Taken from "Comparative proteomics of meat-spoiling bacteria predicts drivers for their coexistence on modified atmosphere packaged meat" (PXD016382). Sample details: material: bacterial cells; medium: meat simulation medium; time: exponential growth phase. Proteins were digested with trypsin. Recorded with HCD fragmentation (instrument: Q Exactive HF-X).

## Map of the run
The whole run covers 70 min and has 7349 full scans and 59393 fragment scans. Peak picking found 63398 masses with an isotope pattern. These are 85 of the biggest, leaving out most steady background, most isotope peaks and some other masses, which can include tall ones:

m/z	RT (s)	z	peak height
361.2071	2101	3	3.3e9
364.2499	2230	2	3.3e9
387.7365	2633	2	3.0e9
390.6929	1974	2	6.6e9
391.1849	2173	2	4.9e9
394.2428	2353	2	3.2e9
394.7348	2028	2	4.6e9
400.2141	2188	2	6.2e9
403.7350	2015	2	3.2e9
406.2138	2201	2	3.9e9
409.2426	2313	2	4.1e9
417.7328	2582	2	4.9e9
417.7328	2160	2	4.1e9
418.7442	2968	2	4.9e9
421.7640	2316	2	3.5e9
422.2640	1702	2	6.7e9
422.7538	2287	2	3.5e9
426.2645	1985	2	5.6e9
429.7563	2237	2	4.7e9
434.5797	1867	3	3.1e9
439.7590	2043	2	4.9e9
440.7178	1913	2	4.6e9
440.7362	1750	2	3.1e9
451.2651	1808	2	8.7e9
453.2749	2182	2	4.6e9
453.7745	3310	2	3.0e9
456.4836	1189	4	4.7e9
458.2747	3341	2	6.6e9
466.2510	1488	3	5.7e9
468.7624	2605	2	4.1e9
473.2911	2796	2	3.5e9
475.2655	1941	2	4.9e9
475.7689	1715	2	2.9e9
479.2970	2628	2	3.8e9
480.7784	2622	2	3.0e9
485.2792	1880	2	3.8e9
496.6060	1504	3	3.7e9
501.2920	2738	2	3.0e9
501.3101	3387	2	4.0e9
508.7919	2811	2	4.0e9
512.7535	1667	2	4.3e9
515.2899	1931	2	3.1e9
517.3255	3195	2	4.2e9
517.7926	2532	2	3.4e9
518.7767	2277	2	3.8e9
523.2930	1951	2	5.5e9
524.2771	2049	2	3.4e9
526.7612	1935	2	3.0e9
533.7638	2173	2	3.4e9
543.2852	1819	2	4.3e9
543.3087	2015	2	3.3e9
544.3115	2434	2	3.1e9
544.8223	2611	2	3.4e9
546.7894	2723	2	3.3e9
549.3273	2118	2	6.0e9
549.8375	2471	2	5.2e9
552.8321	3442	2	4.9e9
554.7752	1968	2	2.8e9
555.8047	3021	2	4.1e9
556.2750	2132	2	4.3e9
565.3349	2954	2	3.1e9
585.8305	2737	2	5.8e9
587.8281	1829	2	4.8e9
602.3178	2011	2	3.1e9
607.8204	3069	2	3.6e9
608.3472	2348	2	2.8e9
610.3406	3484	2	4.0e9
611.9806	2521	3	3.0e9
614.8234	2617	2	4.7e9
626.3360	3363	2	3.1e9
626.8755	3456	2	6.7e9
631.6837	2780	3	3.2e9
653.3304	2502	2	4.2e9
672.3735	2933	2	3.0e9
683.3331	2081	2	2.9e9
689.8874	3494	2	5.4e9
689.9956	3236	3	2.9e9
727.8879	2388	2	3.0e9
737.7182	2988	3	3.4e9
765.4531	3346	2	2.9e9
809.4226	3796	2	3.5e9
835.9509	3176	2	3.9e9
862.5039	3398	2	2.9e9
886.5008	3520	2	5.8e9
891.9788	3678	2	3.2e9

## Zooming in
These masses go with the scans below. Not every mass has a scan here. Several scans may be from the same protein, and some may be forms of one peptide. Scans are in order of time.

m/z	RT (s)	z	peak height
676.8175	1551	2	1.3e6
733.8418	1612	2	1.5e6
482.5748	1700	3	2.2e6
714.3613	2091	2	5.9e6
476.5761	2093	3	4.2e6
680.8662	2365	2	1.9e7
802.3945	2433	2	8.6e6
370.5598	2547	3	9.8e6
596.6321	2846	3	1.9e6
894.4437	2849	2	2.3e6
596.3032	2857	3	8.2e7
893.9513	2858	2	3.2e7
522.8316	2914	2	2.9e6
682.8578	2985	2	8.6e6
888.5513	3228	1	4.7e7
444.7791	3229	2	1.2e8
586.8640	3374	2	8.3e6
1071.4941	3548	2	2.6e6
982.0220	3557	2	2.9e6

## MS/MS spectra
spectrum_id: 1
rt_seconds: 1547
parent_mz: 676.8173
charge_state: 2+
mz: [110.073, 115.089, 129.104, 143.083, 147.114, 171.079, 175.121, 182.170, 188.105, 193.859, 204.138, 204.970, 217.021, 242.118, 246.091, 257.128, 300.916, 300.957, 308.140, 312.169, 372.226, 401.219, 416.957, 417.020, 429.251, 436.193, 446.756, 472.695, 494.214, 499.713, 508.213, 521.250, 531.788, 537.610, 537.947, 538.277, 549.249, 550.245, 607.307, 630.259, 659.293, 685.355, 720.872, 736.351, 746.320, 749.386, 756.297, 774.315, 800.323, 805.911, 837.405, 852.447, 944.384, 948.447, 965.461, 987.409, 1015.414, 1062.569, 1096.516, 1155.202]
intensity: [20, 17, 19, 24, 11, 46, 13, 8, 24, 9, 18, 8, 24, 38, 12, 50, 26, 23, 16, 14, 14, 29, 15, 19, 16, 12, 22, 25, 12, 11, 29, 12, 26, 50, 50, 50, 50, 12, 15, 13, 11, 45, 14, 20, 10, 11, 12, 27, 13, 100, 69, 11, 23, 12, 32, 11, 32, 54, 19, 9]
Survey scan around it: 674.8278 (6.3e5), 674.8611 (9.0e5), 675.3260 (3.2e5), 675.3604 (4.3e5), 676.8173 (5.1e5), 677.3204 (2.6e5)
Ranking:
* AANMQTETETTR | high
From: Cell division protein FtsL (ftsL, A0A9Q3T031)
Labelled peaks: a2 = 115.089; b2 = 143.083; y1 = 175.121; b3 = 257.128; y5 = 607.307; y6 = 736.351; b7 = 746.320; y7 = 837.405; y8-NH3 = 948.447; y8 = 965.461; y9 = 1096.516

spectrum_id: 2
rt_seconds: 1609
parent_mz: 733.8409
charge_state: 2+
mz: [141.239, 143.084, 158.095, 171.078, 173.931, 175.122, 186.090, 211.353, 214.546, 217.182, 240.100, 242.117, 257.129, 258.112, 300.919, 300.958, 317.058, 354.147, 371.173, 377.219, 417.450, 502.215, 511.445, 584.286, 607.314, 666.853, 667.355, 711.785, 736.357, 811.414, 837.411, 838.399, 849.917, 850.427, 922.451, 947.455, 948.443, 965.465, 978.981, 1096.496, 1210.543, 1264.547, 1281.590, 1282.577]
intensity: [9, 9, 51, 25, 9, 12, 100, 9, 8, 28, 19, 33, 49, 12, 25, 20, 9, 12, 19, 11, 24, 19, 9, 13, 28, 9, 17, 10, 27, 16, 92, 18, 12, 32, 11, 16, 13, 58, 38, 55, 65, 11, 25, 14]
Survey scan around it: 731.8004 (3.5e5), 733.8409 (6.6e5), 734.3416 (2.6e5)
Compared with scan 1, this peptide measures about 114.05 Da heavier. Recurring here: scan 1's y1, y5, y6, y7 and y8. Moved by the same mass: scan 1's b2 to 257.129 (b3 here), b3 to 371.173 (b4 here), y9 to 1210.543 (y10 here).
Ranking:
* NAANMQTETETTR | high
From: Cell division protein FtsL (ftsL, A0A9Q3T031)
Labelled peaks: internal AA = 143.084; a2 = 158.095; y1 = 175.122; b2 = 186.090; b3-NH3 = 240.100; b3 = 257.129; b4-NH3 = 354.147; b4 = 371.173; y3 = 377.219; b5 = 502.215; y5 = 607.314; y6 = 736.357; y7 = 837.411; y8-H2O = 947.455; y8-NH3 = 948.443; y8 = 965.465; y10 = 1210.543; y11 = 1281.590

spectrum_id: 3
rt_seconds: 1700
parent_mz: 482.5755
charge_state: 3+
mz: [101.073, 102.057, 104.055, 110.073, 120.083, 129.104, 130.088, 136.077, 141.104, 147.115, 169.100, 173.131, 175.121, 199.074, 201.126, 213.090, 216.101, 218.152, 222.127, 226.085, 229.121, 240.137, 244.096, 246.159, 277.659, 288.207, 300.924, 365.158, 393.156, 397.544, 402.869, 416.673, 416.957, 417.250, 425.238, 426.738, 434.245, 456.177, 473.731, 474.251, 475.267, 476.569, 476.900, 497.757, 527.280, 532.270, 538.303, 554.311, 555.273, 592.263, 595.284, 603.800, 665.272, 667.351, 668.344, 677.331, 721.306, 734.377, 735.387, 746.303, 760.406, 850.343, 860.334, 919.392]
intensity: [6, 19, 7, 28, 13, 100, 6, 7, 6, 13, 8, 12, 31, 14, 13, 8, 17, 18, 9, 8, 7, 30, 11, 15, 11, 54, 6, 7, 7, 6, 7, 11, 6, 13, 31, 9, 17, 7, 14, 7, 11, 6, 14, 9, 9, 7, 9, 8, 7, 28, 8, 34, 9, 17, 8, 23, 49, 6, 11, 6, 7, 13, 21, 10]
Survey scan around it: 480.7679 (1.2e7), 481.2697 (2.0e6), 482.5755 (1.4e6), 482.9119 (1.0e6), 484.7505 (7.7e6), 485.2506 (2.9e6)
Ranking:
* KYNM(ox)TLSDSNVR selected as M+2 | low
From: Cell division protein FtsL (ftsL, A0A9Q3T031), if the peptide is right
Labelled peaks: M immonium = 104.055; Y immonium = 136.077; y1 = 175.121; y4 = 475.267; y6 = 677.331

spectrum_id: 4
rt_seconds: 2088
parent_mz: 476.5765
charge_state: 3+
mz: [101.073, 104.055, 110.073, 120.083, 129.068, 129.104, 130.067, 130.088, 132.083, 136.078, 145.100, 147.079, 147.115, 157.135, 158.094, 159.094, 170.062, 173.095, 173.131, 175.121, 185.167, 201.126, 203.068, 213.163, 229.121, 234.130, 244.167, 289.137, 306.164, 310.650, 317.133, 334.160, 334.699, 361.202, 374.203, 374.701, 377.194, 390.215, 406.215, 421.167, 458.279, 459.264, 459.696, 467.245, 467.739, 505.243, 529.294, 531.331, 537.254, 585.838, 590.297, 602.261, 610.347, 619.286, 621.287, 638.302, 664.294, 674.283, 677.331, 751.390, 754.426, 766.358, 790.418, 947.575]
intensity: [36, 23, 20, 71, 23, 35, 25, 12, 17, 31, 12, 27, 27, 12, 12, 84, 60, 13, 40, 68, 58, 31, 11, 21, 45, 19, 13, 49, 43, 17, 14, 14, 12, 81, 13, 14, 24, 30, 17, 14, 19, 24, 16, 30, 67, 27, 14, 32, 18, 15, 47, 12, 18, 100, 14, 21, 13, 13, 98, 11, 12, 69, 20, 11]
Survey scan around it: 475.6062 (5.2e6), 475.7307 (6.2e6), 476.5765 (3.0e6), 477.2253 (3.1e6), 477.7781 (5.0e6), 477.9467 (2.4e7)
Ranking:
* KYNMTLSDSNVR | high
From: Cell division protein FtsL (ftsL, A0A9Q3T031)
Labelled peaks: M immonium = 104.055; Y immonium = 136.078; y1-NH3 = 158.094; y1 = 175.121; b5-H2O++ = 310.650; b3 = 406.215; b4 = 537.254; y5 = 590.297; b5 = 638.302; y6 = 677.331; b6 = 751.390; y7 = 790.418
Looks chimeric with: WFNDSQR, 2+, precursor 476.72. Ions: b2 = 334.160; y3 = 390.215; y4 = 505.243; y5 = 619.286; y6 = 766.358

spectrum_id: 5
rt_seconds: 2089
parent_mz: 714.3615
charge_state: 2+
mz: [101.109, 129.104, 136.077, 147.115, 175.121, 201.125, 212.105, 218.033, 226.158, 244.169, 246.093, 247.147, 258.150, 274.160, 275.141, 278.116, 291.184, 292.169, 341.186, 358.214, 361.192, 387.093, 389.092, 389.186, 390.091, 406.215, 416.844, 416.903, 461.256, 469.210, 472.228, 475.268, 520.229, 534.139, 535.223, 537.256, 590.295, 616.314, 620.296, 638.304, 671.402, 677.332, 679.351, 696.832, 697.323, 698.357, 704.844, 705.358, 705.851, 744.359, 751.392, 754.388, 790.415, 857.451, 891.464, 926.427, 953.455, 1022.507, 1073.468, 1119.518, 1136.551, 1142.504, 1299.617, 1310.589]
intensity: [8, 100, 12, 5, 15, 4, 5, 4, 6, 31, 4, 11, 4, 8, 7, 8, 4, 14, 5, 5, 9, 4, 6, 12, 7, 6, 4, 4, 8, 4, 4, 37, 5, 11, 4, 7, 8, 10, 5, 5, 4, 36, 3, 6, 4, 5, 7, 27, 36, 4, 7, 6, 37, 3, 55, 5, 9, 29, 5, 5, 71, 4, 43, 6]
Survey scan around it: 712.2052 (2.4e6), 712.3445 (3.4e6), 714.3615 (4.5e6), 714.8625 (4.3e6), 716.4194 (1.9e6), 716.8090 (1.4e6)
Same neutral mass as scan 4, at another charge and at about the same time. Recurring here: scan 4's b3, b4, b5, b6, y1, y5, y6 and y7.
Ranking:
* KYNMTLSDSNVR | high
From: Cell division protein FtsL (ftsL, A0A9Q3T031)
Labelled peaks: a1 = 101.109; Y immonium = 136.077; y1 = 175.121; internal LS = 201.125; internal NM = 246.093; b2-H2O = 274.160; b2-NH3 = 275.141; internal YN = 278.116; b2 = 292.169; b3-NH3 = 389.186; b3 = 406.215; y4 = 475.268; b4-NH3 = 520.229; b4 = 537.256; y5 = 590.295; b5-H2O = 620.296; b5 = 638.304; y6 = 677.332; prec-H2O++ = 705.358; prec-NH3++ = 705.851; b6 = 751.392; y7 = 790.415; y8 = 891.464; b8 = 953.455; y9 = 1022.507; y10-NH3 = 1119.518; y10 = 1136.551; y11 = 1299.617

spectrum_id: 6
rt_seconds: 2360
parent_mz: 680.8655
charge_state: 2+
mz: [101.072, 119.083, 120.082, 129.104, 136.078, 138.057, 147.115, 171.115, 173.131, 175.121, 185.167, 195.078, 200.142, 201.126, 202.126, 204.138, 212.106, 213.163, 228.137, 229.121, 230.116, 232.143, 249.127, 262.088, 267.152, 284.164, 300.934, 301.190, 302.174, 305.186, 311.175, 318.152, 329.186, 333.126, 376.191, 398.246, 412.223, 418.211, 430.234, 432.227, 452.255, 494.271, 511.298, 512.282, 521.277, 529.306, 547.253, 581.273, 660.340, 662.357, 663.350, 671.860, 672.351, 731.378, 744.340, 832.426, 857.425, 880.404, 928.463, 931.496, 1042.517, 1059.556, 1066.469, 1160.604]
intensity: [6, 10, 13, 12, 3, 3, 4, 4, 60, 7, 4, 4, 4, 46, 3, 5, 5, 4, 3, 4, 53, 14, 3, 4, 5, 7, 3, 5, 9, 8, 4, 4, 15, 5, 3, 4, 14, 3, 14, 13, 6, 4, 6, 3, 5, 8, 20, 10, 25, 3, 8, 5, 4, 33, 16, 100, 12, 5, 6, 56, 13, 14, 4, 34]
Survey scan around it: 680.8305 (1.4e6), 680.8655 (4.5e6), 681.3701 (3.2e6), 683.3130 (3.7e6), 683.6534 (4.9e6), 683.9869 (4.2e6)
Ranking:
* TVTQVTALDEAGR | high
From: DNA repair protein RecN (recN, A0A9Q3SX44)
Labelled peaks: Q immonium = 101.072; a2 = 173.131; y1 = 175.121; internal QV-CO = 200.142; b2 = 201.126; internal TQ-H2O = 212.106; internal QV = 228.137; internal LD = 229.121; internal TQ = 230.116; y2 = 232.143; b3-H2O = 284.164; b3 = 302.174; internal VTQ-H2O = 311.175; internal VTQ = 329.186; b4-H2O = 412.223; b4 = 430.234; y4 = 432.227; b5-H2O = 511.298; b5-NH3 = 512.282; y10-H2O++ = 521.277; b5 = 529.306; y5 = 547.253; y6 = 660.340; prec-H2O++ = 671.860; prec-NH3++ = 672.351; y7 = 731.378; y8 = 832.426; y9 = 931.496; y10 = 1059.556; y11 = 1160.604

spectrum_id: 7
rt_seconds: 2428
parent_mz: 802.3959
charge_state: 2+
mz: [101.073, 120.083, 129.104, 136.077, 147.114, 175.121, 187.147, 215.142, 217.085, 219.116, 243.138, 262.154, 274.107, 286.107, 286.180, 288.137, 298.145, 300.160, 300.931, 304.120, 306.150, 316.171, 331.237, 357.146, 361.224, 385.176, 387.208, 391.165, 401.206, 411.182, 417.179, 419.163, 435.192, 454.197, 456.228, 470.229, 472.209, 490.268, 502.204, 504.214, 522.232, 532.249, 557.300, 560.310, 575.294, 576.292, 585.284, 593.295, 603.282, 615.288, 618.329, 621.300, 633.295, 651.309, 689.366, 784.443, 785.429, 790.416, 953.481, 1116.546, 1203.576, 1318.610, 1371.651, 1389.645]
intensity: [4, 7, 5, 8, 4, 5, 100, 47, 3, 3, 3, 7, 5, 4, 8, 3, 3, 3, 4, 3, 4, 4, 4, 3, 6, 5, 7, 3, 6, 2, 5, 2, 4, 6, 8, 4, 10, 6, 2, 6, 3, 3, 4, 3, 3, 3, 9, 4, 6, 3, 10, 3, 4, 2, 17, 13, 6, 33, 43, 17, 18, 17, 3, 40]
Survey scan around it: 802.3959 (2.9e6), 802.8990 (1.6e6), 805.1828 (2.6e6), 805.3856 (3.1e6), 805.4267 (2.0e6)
Ranking:
* TIADSYYTAQEVSR | high
From: DNA repair protein RecN (recN, A0A9Q3SX44)
Labelled peaks: Q immonium = 101.073; Y immonium = 136.077; y1 = 175.121; a2 = 187.147; b2 = 215.142; y2 = 262.154; internal ADS = 274.107; b3 = 286.180; internal IAD = 300.160; y3 = 361.224; b4 = 401.206; b5-H2O = 470.229; y4 = 490.268; y5 = 618.329; b6-H2O = 633.295; b6 = 651.309; y6 = 689.366; y7 = 790.416; y8 = 953.481; y9 = 1116.546; y10 = 1203.576; y11 = 1318.610; y12 = 1389.645

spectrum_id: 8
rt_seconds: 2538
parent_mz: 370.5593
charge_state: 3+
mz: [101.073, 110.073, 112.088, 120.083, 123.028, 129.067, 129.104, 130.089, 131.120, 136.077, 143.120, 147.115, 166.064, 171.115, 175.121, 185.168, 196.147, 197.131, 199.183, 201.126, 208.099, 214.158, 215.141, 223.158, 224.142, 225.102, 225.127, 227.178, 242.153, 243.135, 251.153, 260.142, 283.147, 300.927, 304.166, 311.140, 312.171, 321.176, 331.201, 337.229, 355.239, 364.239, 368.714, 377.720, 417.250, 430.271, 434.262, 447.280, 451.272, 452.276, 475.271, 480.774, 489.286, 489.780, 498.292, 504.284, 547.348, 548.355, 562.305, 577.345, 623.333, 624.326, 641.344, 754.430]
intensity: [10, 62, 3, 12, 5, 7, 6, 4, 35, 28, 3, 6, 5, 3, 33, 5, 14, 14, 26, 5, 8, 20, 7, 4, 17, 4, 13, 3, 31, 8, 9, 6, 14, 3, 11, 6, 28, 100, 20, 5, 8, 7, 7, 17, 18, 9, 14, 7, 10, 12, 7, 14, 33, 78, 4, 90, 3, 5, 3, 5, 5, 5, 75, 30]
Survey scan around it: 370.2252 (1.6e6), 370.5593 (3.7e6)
Ranking:
* LQLIHSLER selected as M+1 | high
From: DNA repair protein RecN (recN, A0A9Q3SX44)
Labelled peaks: Q immonium = 101.073; H immonium = 110.073; R-NH3 immonium = 112.088; y1 = 175.121; internal LI-CO = 199.183; internal SL = 201.126; a2 = 214.158; internal LE-CO = 215.141; internal IH-CO = 223.158; b2-H2O = 224.142; internal HS = 225.102; b2-NH3 = 225.127; internal LI = 227.178; b2 = 242.153; internal LE = 243.135; internal IH = 251.153; y2 = 304.166; y5-H2O++ = 312.171; y5++ = 321.176; b3-H2O = 337.229; b3 = 355.239; internal LIH = 364.239; y6-H2O++ = 368.714; y6++ = 377.720; y3 = 417.250; y7++ = 434.262; internal LIHS = 451.272; y8-H2O++ = 489.286; y8-NH3++ = 489.780; y8++ = 498.292; y4 = 504.284; y5-H2O = 623.333; y5 = 641.344; y6 = 754.430

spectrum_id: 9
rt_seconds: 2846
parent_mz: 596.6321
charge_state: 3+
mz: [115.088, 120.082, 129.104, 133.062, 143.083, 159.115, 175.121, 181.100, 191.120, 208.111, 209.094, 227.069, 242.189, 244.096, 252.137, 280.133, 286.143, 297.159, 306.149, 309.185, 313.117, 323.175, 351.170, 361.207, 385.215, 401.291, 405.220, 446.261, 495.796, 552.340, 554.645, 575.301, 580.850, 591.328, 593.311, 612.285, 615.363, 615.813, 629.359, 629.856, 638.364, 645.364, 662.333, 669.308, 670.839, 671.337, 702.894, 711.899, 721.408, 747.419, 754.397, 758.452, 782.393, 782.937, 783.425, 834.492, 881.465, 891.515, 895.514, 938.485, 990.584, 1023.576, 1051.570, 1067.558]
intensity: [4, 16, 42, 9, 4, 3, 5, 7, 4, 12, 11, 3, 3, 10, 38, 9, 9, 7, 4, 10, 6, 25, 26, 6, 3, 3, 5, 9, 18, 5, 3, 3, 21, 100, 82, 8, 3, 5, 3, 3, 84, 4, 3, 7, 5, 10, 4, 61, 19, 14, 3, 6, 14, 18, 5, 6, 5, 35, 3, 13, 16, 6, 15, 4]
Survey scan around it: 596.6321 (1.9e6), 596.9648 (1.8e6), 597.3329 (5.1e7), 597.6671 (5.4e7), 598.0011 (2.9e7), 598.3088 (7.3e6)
Ranking:
* DQSVQYGN(deam)HIEDLIR | fairly high
From: Ribosome-binding factor A (rbfA, A0A9Q3SW52)
Labelled peaks: y1 = 175.121; b2-NH3 = 227.069; b2 = 244.096; b3-H2O = 313.117; y3 = 401.291; y10++ = 615.813; y5 = 645.364; y11-H2O++ = 670.839; y11-NH3++ = 671.337; y6 = 758.452; y7 = 895.514; y9 = 1067.558

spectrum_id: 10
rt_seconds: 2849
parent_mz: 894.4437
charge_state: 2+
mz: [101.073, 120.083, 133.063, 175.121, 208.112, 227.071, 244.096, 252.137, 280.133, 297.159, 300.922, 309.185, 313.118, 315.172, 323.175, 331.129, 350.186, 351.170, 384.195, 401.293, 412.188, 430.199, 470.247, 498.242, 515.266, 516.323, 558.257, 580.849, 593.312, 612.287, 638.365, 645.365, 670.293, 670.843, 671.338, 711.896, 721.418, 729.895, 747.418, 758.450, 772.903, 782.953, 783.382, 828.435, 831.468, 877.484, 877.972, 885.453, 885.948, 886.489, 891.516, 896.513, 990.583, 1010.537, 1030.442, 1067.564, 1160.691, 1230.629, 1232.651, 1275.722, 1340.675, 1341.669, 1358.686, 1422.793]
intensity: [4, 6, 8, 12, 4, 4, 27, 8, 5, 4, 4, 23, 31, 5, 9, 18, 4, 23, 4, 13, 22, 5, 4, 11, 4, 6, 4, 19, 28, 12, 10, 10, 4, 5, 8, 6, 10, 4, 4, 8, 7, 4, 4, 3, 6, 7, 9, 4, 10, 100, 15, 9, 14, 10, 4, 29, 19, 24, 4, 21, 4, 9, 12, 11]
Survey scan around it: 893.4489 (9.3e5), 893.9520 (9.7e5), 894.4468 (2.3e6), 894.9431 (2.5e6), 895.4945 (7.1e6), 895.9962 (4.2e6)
Same neutral mass as scan 9, at another charge and at about the same time. Recurring here: scan 9's b2, y1, y3, y5, y6 and y9.
Ranking:
* DQSVQYGN(deam)HIEDLIR | fairly high
From: Ribosome-binding factor A (rbfA, A0A9Q3SW52)
Labelled peaks: Q immonium = 101.073; y1 = 175.121; b2-NH3 = 227.071; b2 = 244.096; internal QSV-H2O = 297.159; b3-H2O = 313.118; internal QSV = 315.172; b3 = 331.129; y3 = 401.293; b4-H2O = 412.188; b4 = 430.199; y4 = 516.323; b5 = 558.257; y5 = 645.365; y11-H2O++ = 670.843; y11-NH3++ = 671.338; y6 = 758.450; y13++ = 772.903; y8 = 1010.537; b9 = 1030.442; y9 = 1067.564; y10 = 1230.629; y11-H2O = 1340.675; y11-NH3 = 1341.669; y11 = 1358.686

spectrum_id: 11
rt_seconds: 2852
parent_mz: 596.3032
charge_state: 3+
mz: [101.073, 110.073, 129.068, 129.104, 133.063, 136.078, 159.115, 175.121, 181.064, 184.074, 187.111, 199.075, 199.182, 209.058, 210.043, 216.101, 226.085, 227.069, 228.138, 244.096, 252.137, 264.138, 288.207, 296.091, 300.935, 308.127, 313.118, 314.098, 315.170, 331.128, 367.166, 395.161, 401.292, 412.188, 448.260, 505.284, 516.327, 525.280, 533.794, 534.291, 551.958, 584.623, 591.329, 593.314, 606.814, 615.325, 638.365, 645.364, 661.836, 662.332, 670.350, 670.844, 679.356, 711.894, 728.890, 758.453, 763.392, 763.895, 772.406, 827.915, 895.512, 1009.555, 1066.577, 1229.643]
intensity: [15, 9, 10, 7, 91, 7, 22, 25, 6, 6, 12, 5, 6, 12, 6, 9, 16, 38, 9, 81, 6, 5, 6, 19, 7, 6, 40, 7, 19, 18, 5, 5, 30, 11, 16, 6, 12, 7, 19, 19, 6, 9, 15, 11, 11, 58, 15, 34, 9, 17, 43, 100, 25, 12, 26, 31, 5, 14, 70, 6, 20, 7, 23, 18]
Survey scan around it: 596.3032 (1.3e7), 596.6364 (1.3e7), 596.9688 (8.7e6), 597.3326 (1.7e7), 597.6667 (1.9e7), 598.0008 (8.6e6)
Against scan 10, the neutral mass is about 0.99 Da lighter. The peaks in common include scan 10's b2, b3, y1, y3, y5 and y6. Moved by the same mass, divided by the ion's charge: scan 10's y8 to 1009.555, y9 to 1066.577, y10 to 1229.643, y13++ to 772.406.
Ranking:
* DQSVQYGNHIEDLIR | high
From: Ribosome-binding factor A (rbfA, A0A9Q3SW52)
Labelled peaks: Q immonium = 101.073; H immonium = 110.073; Y immonium = 136.078; internal SV-CO = 159.115; y1 = 175.121; internal SV = 187.111; a2 = 216.101; b2-H2O = 226.085; b2-NH3 = 227.069; internal VQ = 228.138; b2 = 244.096; y2 = 288.207; b3-H2O = 313.118; internal QSV = 315.170; b3 = 331.128; y3 = 401.292; b4-H2O = 412.188; y7++ = 448.260; y8++ = 505.284; y9-NH3++ = 525.280; y9++ = 533.794; y9++ isotope = 534.291; y10-NH3++ = 606.814; y10++ = 615.325; y5 = 645.364; y11-H2O++ = 670.350; y11-NH3++ = 670.844; y11++ = 679.356; y12++ = 728.890; y6 = 758.453; y13-NH3++ = 763.895; y13++ = 772.406; y7 = 895.512; y8 = 1009.555; y9 = 1066.577; y10 = 1229.643

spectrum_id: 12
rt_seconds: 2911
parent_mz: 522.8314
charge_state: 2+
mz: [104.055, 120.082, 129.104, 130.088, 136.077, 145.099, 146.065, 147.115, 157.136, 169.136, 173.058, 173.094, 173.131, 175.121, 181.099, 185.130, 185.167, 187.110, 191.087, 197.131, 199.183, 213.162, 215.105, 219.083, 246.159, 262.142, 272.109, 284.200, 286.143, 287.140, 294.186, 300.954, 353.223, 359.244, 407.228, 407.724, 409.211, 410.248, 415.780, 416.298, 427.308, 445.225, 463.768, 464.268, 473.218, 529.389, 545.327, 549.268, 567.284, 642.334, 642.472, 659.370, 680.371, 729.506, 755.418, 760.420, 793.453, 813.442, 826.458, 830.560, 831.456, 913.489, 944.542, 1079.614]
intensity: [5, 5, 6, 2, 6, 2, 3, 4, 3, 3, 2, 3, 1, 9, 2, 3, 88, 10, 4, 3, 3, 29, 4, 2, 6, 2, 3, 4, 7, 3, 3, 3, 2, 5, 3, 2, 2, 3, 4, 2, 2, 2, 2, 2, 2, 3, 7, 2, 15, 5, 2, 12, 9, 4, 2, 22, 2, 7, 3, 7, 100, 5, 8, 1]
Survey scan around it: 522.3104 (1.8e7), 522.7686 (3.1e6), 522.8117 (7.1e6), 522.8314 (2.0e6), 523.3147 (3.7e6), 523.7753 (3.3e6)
Ranking:
* DVTSLLLKR | fairly high
From: Ribosome-binding factor A (rbfA, A0A9Q3SW52)
Labelled peaks: y1 = 175.121; a2 = 187.110; b2 = 215.105; y7++ = 415.780; y3 = 416.298; y4 = 529.389; y5 = 642.472; y6 = 729.506; y7 = 830.560
Looks chimeric with: VIATNWLAR, 2+, precursor 522.31. Ions: b2 = 213.162; y2 = 246.159; b3 = 284.200; y3 = 359.244; y4 = 545.327; y5 = 659.370; y6 = 760.420; y7 = 831.456; y8 = 944.542

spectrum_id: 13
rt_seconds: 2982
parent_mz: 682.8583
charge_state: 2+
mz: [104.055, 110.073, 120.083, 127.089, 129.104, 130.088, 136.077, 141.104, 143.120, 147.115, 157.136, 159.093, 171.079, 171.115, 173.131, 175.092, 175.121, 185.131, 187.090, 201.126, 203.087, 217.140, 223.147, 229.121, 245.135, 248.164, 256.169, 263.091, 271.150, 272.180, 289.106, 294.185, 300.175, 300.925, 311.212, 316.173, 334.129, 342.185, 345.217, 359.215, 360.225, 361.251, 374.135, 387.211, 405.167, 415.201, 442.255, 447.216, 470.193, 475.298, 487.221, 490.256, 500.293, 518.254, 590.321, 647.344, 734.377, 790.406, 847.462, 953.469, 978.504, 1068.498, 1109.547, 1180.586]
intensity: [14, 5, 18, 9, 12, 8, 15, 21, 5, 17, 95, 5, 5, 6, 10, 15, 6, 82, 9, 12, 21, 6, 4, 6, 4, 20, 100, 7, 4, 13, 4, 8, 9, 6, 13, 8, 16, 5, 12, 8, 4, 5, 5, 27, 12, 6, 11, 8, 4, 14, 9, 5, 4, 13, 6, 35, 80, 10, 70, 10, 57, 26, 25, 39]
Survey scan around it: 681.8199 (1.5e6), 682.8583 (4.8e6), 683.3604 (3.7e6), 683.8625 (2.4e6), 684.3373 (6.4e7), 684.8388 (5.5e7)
Ranking:
* AIAMMLSGDNITK | high
From: DNA repair protein RecN (recN, A0A9Q3SX44)
Labelled peaks: M immonium = 104.055; y1-H2O = 129.104; y1-NH3 = 130.088; y1 = 147.115; a2 = 157.136; internal LS-CO = 173.131; internal AM-CO = 175.092; b2 = 185.131; internal LS = 201.126; internal AM = 203.087; internal ML-CO = 217.140; internal ML = 245.135; y2 = 248.164; b3 = 256.169; internal MM = 263.091; internal IAM = 316.173; internal AMM = 334.129; a4 = 359.215; y3 = 361.251; internal SGDN = 374.135; b4 = 387.211; internal IAMM = 447.216; y4 = 475.298; a5 = 490.256; b5 = 518.254; y5 = 590.321; y6 = 647.344; y7 = 734.377; y8 = 847.462; y9 = 978.504; y10 = 1109.547; y11 = 1180.586

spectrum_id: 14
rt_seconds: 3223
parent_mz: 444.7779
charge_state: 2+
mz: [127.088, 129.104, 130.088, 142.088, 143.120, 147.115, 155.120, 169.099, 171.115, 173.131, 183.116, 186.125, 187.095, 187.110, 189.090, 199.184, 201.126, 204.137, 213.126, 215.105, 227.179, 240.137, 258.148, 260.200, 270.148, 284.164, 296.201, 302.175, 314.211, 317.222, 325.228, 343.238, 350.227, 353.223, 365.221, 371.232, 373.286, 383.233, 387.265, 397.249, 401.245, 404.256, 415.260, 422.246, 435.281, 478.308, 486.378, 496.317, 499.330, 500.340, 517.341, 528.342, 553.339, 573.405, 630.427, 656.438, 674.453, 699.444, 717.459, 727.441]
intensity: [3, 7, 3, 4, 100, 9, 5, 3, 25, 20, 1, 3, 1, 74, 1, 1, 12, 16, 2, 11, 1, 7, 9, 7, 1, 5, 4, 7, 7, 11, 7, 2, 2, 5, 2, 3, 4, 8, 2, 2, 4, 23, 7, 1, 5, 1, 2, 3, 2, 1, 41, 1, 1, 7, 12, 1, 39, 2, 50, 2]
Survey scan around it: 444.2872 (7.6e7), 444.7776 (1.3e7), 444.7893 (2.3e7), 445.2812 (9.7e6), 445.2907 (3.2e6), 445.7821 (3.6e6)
Compared with scan 12, the neutral mass is about 156.11 Da lighter. Recurring here: that scan's b2. Moved by the same mass: scan 12's y4 to 373.286 (y3 here), y6 to 573.405 (y5 here), y7 to 674.453 (y6 here).
Ranking:
* DVTSLLLK | high
From: Ribosome-binding factor A (rbfA, A0A9Q3SW52)
Labelled peaks: y1-H2O = 129.104; y1-NH3 = 130.088; y1 = 147.115; a2 = 187.110; b2 = 215.105; y2 = 260.200; internal TSL-H2O = 284.164; internal SLL-H2O = 296.201; internal TSL = 302.175; internal SLL = 314.211; y3 = 373.286; y7++ = 387.265; internal VTSL = 401.245; internal TSLL = 415.260; y5 = 573.405; y6-H2O = 656.438; y6 = 674.453
Looks chimeric with: GLSILSLGK, 2+, precursor 444.29. Ions: b2 = 171.115; y2 = 204.137; b3 = 258.148; y3 = 317.222; b4 = 371.232; y4 = 404.256; y5 = 517.341; y6 = 630.427; y7 = 717.459

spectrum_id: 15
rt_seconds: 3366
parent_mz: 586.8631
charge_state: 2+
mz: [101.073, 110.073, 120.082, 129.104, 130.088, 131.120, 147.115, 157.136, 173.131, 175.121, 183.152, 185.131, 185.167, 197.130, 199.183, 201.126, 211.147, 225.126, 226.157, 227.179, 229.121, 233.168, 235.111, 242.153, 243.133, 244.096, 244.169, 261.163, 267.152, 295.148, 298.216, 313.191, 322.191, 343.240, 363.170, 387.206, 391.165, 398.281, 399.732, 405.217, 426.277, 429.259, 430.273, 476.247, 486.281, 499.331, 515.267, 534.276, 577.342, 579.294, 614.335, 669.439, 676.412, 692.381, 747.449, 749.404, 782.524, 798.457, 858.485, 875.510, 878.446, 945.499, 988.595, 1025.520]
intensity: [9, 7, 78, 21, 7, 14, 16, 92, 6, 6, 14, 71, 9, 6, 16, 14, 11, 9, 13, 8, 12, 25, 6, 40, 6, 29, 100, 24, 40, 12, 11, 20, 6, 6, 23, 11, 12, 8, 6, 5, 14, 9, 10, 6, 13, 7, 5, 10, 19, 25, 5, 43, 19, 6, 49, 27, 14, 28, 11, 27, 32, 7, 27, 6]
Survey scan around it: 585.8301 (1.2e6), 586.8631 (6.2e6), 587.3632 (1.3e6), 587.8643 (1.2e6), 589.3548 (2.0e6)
Ranking:
* AILQAVFSVPK | high
From: DNA repair protein RecN (recN, A0A9Q3SX44)
Labelled peaks: Q immonium = 101.073; F immonium = 120.082; y1-H2O = 129.104; y1-NH3 = 130.088; y1 = 147.115; a2 = 157.136; b2 = 185.131; internal VP = 197.130; internal IL-CO = 199.183; y2-H2O = 226.157; internal IL = 227.179; internal FS = 235.111; internal LQ = 242.153; y2 = 244.169; b3 = 298.216; internal LQA = 313.191; y3 = 343.240; a4 = 398.281; internal AVFS = 405.217; b4 = 426.277; y4 = 430.273; y5 = 577.342; y6 = 676.412; y7 = 747.449; y8-NH3 = 858.485; y8 = 875.510; y9 = 988.595

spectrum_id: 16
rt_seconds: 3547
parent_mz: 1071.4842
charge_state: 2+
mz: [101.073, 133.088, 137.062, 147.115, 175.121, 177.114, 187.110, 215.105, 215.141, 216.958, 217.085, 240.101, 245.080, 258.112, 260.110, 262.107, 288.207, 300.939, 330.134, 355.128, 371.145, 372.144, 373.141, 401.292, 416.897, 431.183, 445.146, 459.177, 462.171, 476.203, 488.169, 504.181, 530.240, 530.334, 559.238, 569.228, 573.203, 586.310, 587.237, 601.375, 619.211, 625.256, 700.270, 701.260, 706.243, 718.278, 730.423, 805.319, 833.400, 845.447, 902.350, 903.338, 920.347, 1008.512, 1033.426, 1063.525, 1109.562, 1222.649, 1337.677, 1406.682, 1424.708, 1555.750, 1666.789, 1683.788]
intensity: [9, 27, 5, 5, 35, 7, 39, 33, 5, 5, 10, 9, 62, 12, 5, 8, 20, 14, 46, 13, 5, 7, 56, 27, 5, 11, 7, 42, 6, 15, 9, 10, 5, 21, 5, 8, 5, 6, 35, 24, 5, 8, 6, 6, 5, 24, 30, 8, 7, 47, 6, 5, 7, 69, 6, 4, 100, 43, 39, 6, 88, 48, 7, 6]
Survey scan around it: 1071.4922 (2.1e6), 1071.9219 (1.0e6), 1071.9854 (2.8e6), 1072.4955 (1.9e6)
Ranking:
* DVDEQMSDLTYDEAELLR | fairly high
From: DNA repair protein RecN (recN, A0A9Q3SX44)
Labelled peaks: Q immonium = 101.073; y1 = 175.121; a2 = 187.110; b2 = 215.105; internal LT = 215.141; internal DE-CO = 217.085; internal EQ-H2O = 240.101; internal DE = 245.080; internal EQ = 258.112; internal QM = 260.110; y2 = 288.207; b3 = 330.134; internal DEQ-H2O = 355.128; internal DEQ = 373.141; y3 = 401.292; a4 = 431.183; b4 = 459.177; internal QMSD = 462.171; internal DEQM = 504.181; y4 = 530.334; b5-H2O = 569.228; b5 = 587.237; y5 = 601.375; b6-H2O = 700.270; b6-NH3 = 701.260; b6 = 718.278; y6 = 730.423; b7 = 805.319; y14-H2O++ = 833.400; y7 = 845.447; b8 = 920.347; y8 = 1008.512; b9 = 1033.426; y9 = 1109.562; y10 = 1222.649; y11 = 1337.677; y12 = 1424.708; y13 = 1555.750; y14-NH3 = 1666.789

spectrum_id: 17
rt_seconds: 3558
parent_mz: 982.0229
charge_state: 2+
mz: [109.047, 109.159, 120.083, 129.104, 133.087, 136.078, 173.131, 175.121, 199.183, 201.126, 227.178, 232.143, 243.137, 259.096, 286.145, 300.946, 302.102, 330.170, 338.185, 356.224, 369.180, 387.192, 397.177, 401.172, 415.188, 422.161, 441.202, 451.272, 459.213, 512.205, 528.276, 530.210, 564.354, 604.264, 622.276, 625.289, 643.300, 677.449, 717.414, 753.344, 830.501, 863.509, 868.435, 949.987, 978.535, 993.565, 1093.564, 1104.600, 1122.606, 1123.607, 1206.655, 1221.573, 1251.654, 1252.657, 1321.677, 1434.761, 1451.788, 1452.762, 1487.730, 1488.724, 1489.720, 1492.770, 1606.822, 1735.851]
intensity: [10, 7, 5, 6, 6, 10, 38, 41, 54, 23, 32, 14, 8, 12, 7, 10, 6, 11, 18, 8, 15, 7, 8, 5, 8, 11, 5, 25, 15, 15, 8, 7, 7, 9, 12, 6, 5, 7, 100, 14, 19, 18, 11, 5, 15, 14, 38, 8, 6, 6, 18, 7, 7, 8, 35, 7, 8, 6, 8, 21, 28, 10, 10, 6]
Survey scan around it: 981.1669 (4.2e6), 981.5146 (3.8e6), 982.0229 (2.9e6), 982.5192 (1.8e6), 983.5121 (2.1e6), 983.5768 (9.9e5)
Ranking:
* LIEN(deam)GIDIDDGELIIYR selected as M+1 | fairly high
From: DNA repair protein RecN (recN, A0A9Q3SX44)
Labelled peaks: Y immonium = 136.078; y1 = 175.121; a2 = 199.183; b2 = 227.178; internal N(deam)GI = 286.145; internal EN(deam)G = 302.102; y2 = 338.185; b3 = 356.224; internal N(deam)GID = 401.172; internal IEN(deam)G = 415.188; y3 = 451.272; b5 = 528.276; y4 = 564.354; y5 = 677.449; y7 = 863.509; y15++ = 868.435; y8 = 978.535; y9 = 1093.564; y10 = 1206.655; y11 = 1321.677; y12 = 1434.761; y14 = 1606.822; y15 = 1735.851

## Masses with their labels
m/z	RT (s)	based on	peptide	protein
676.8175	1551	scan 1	AANMQTETETTR	ftsL
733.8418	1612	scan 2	NAANMQTETETTR	ftsL
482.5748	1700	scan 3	KYNM(ox)TLSDSNVR selected as M+2 (only a guess)	ftsL, if the peptide is right
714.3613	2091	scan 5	KYNMTLSDSNVR	ftsL
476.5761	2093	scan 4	KYNMTLSDSNVR	ftsL
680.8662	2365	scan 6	TVTQVTALDEAGR	recN
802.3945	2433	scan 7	TIADSYYTAQEVSR	recN
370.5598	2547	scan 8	LQLIHSLER selected as M+1	recN
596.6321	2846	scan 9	DQSVQYGN(deam)HIEDLIR	rbfA
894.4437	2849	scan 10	DQSVQYGN(deam)HIEDLIR	rbfA
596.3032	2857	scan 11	DQSVQYGNHIEDLIR	rbfA
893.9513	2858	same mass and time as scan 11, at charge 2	DQSVQYGNHIEDLIR	rbfA
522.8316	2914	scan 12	DVTSLLLKR	rbfA
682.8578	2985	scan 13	AIAMMLSGDNITK	recN
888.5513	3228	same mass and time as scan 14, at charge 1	DVTSLLLK	rbfA
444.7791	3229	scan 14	DVTSLLLK	rbfA
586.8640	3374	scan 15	AILQAVFSVPK	recN
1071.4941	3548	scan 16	DVDEQMSDLTYDEAELLR	recN
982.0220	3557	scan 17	LIEN(deam)GIDIDDGELIIYR selected as M+1	recN

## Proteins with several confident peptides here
- Scans 1, 2, 4 and 5: 3 peptides of Cell division protein FtsL (ftsL, A0A9Q3T031). These scans cover residues 66-78 and 103-114 of its 118 residues. Scan 3 may belong here too.
- Scans 6, 7, 8, 13, 15, 16 and 17: 7 peptides of DNA repair protein RecN (recN, A0A9Q3SX44). These scans cover residues 62-72, 80-96, 271-302, 307-315, 515-527 and 530-542 of its 559 residues.
- Scans 9, 10, 11, 12 and 14: 3 peptides of Ribosome-binding factor A (rbfA, A0A9Q3SW52). These scans cover residues 17-25 and 97-111 of its 117 residues.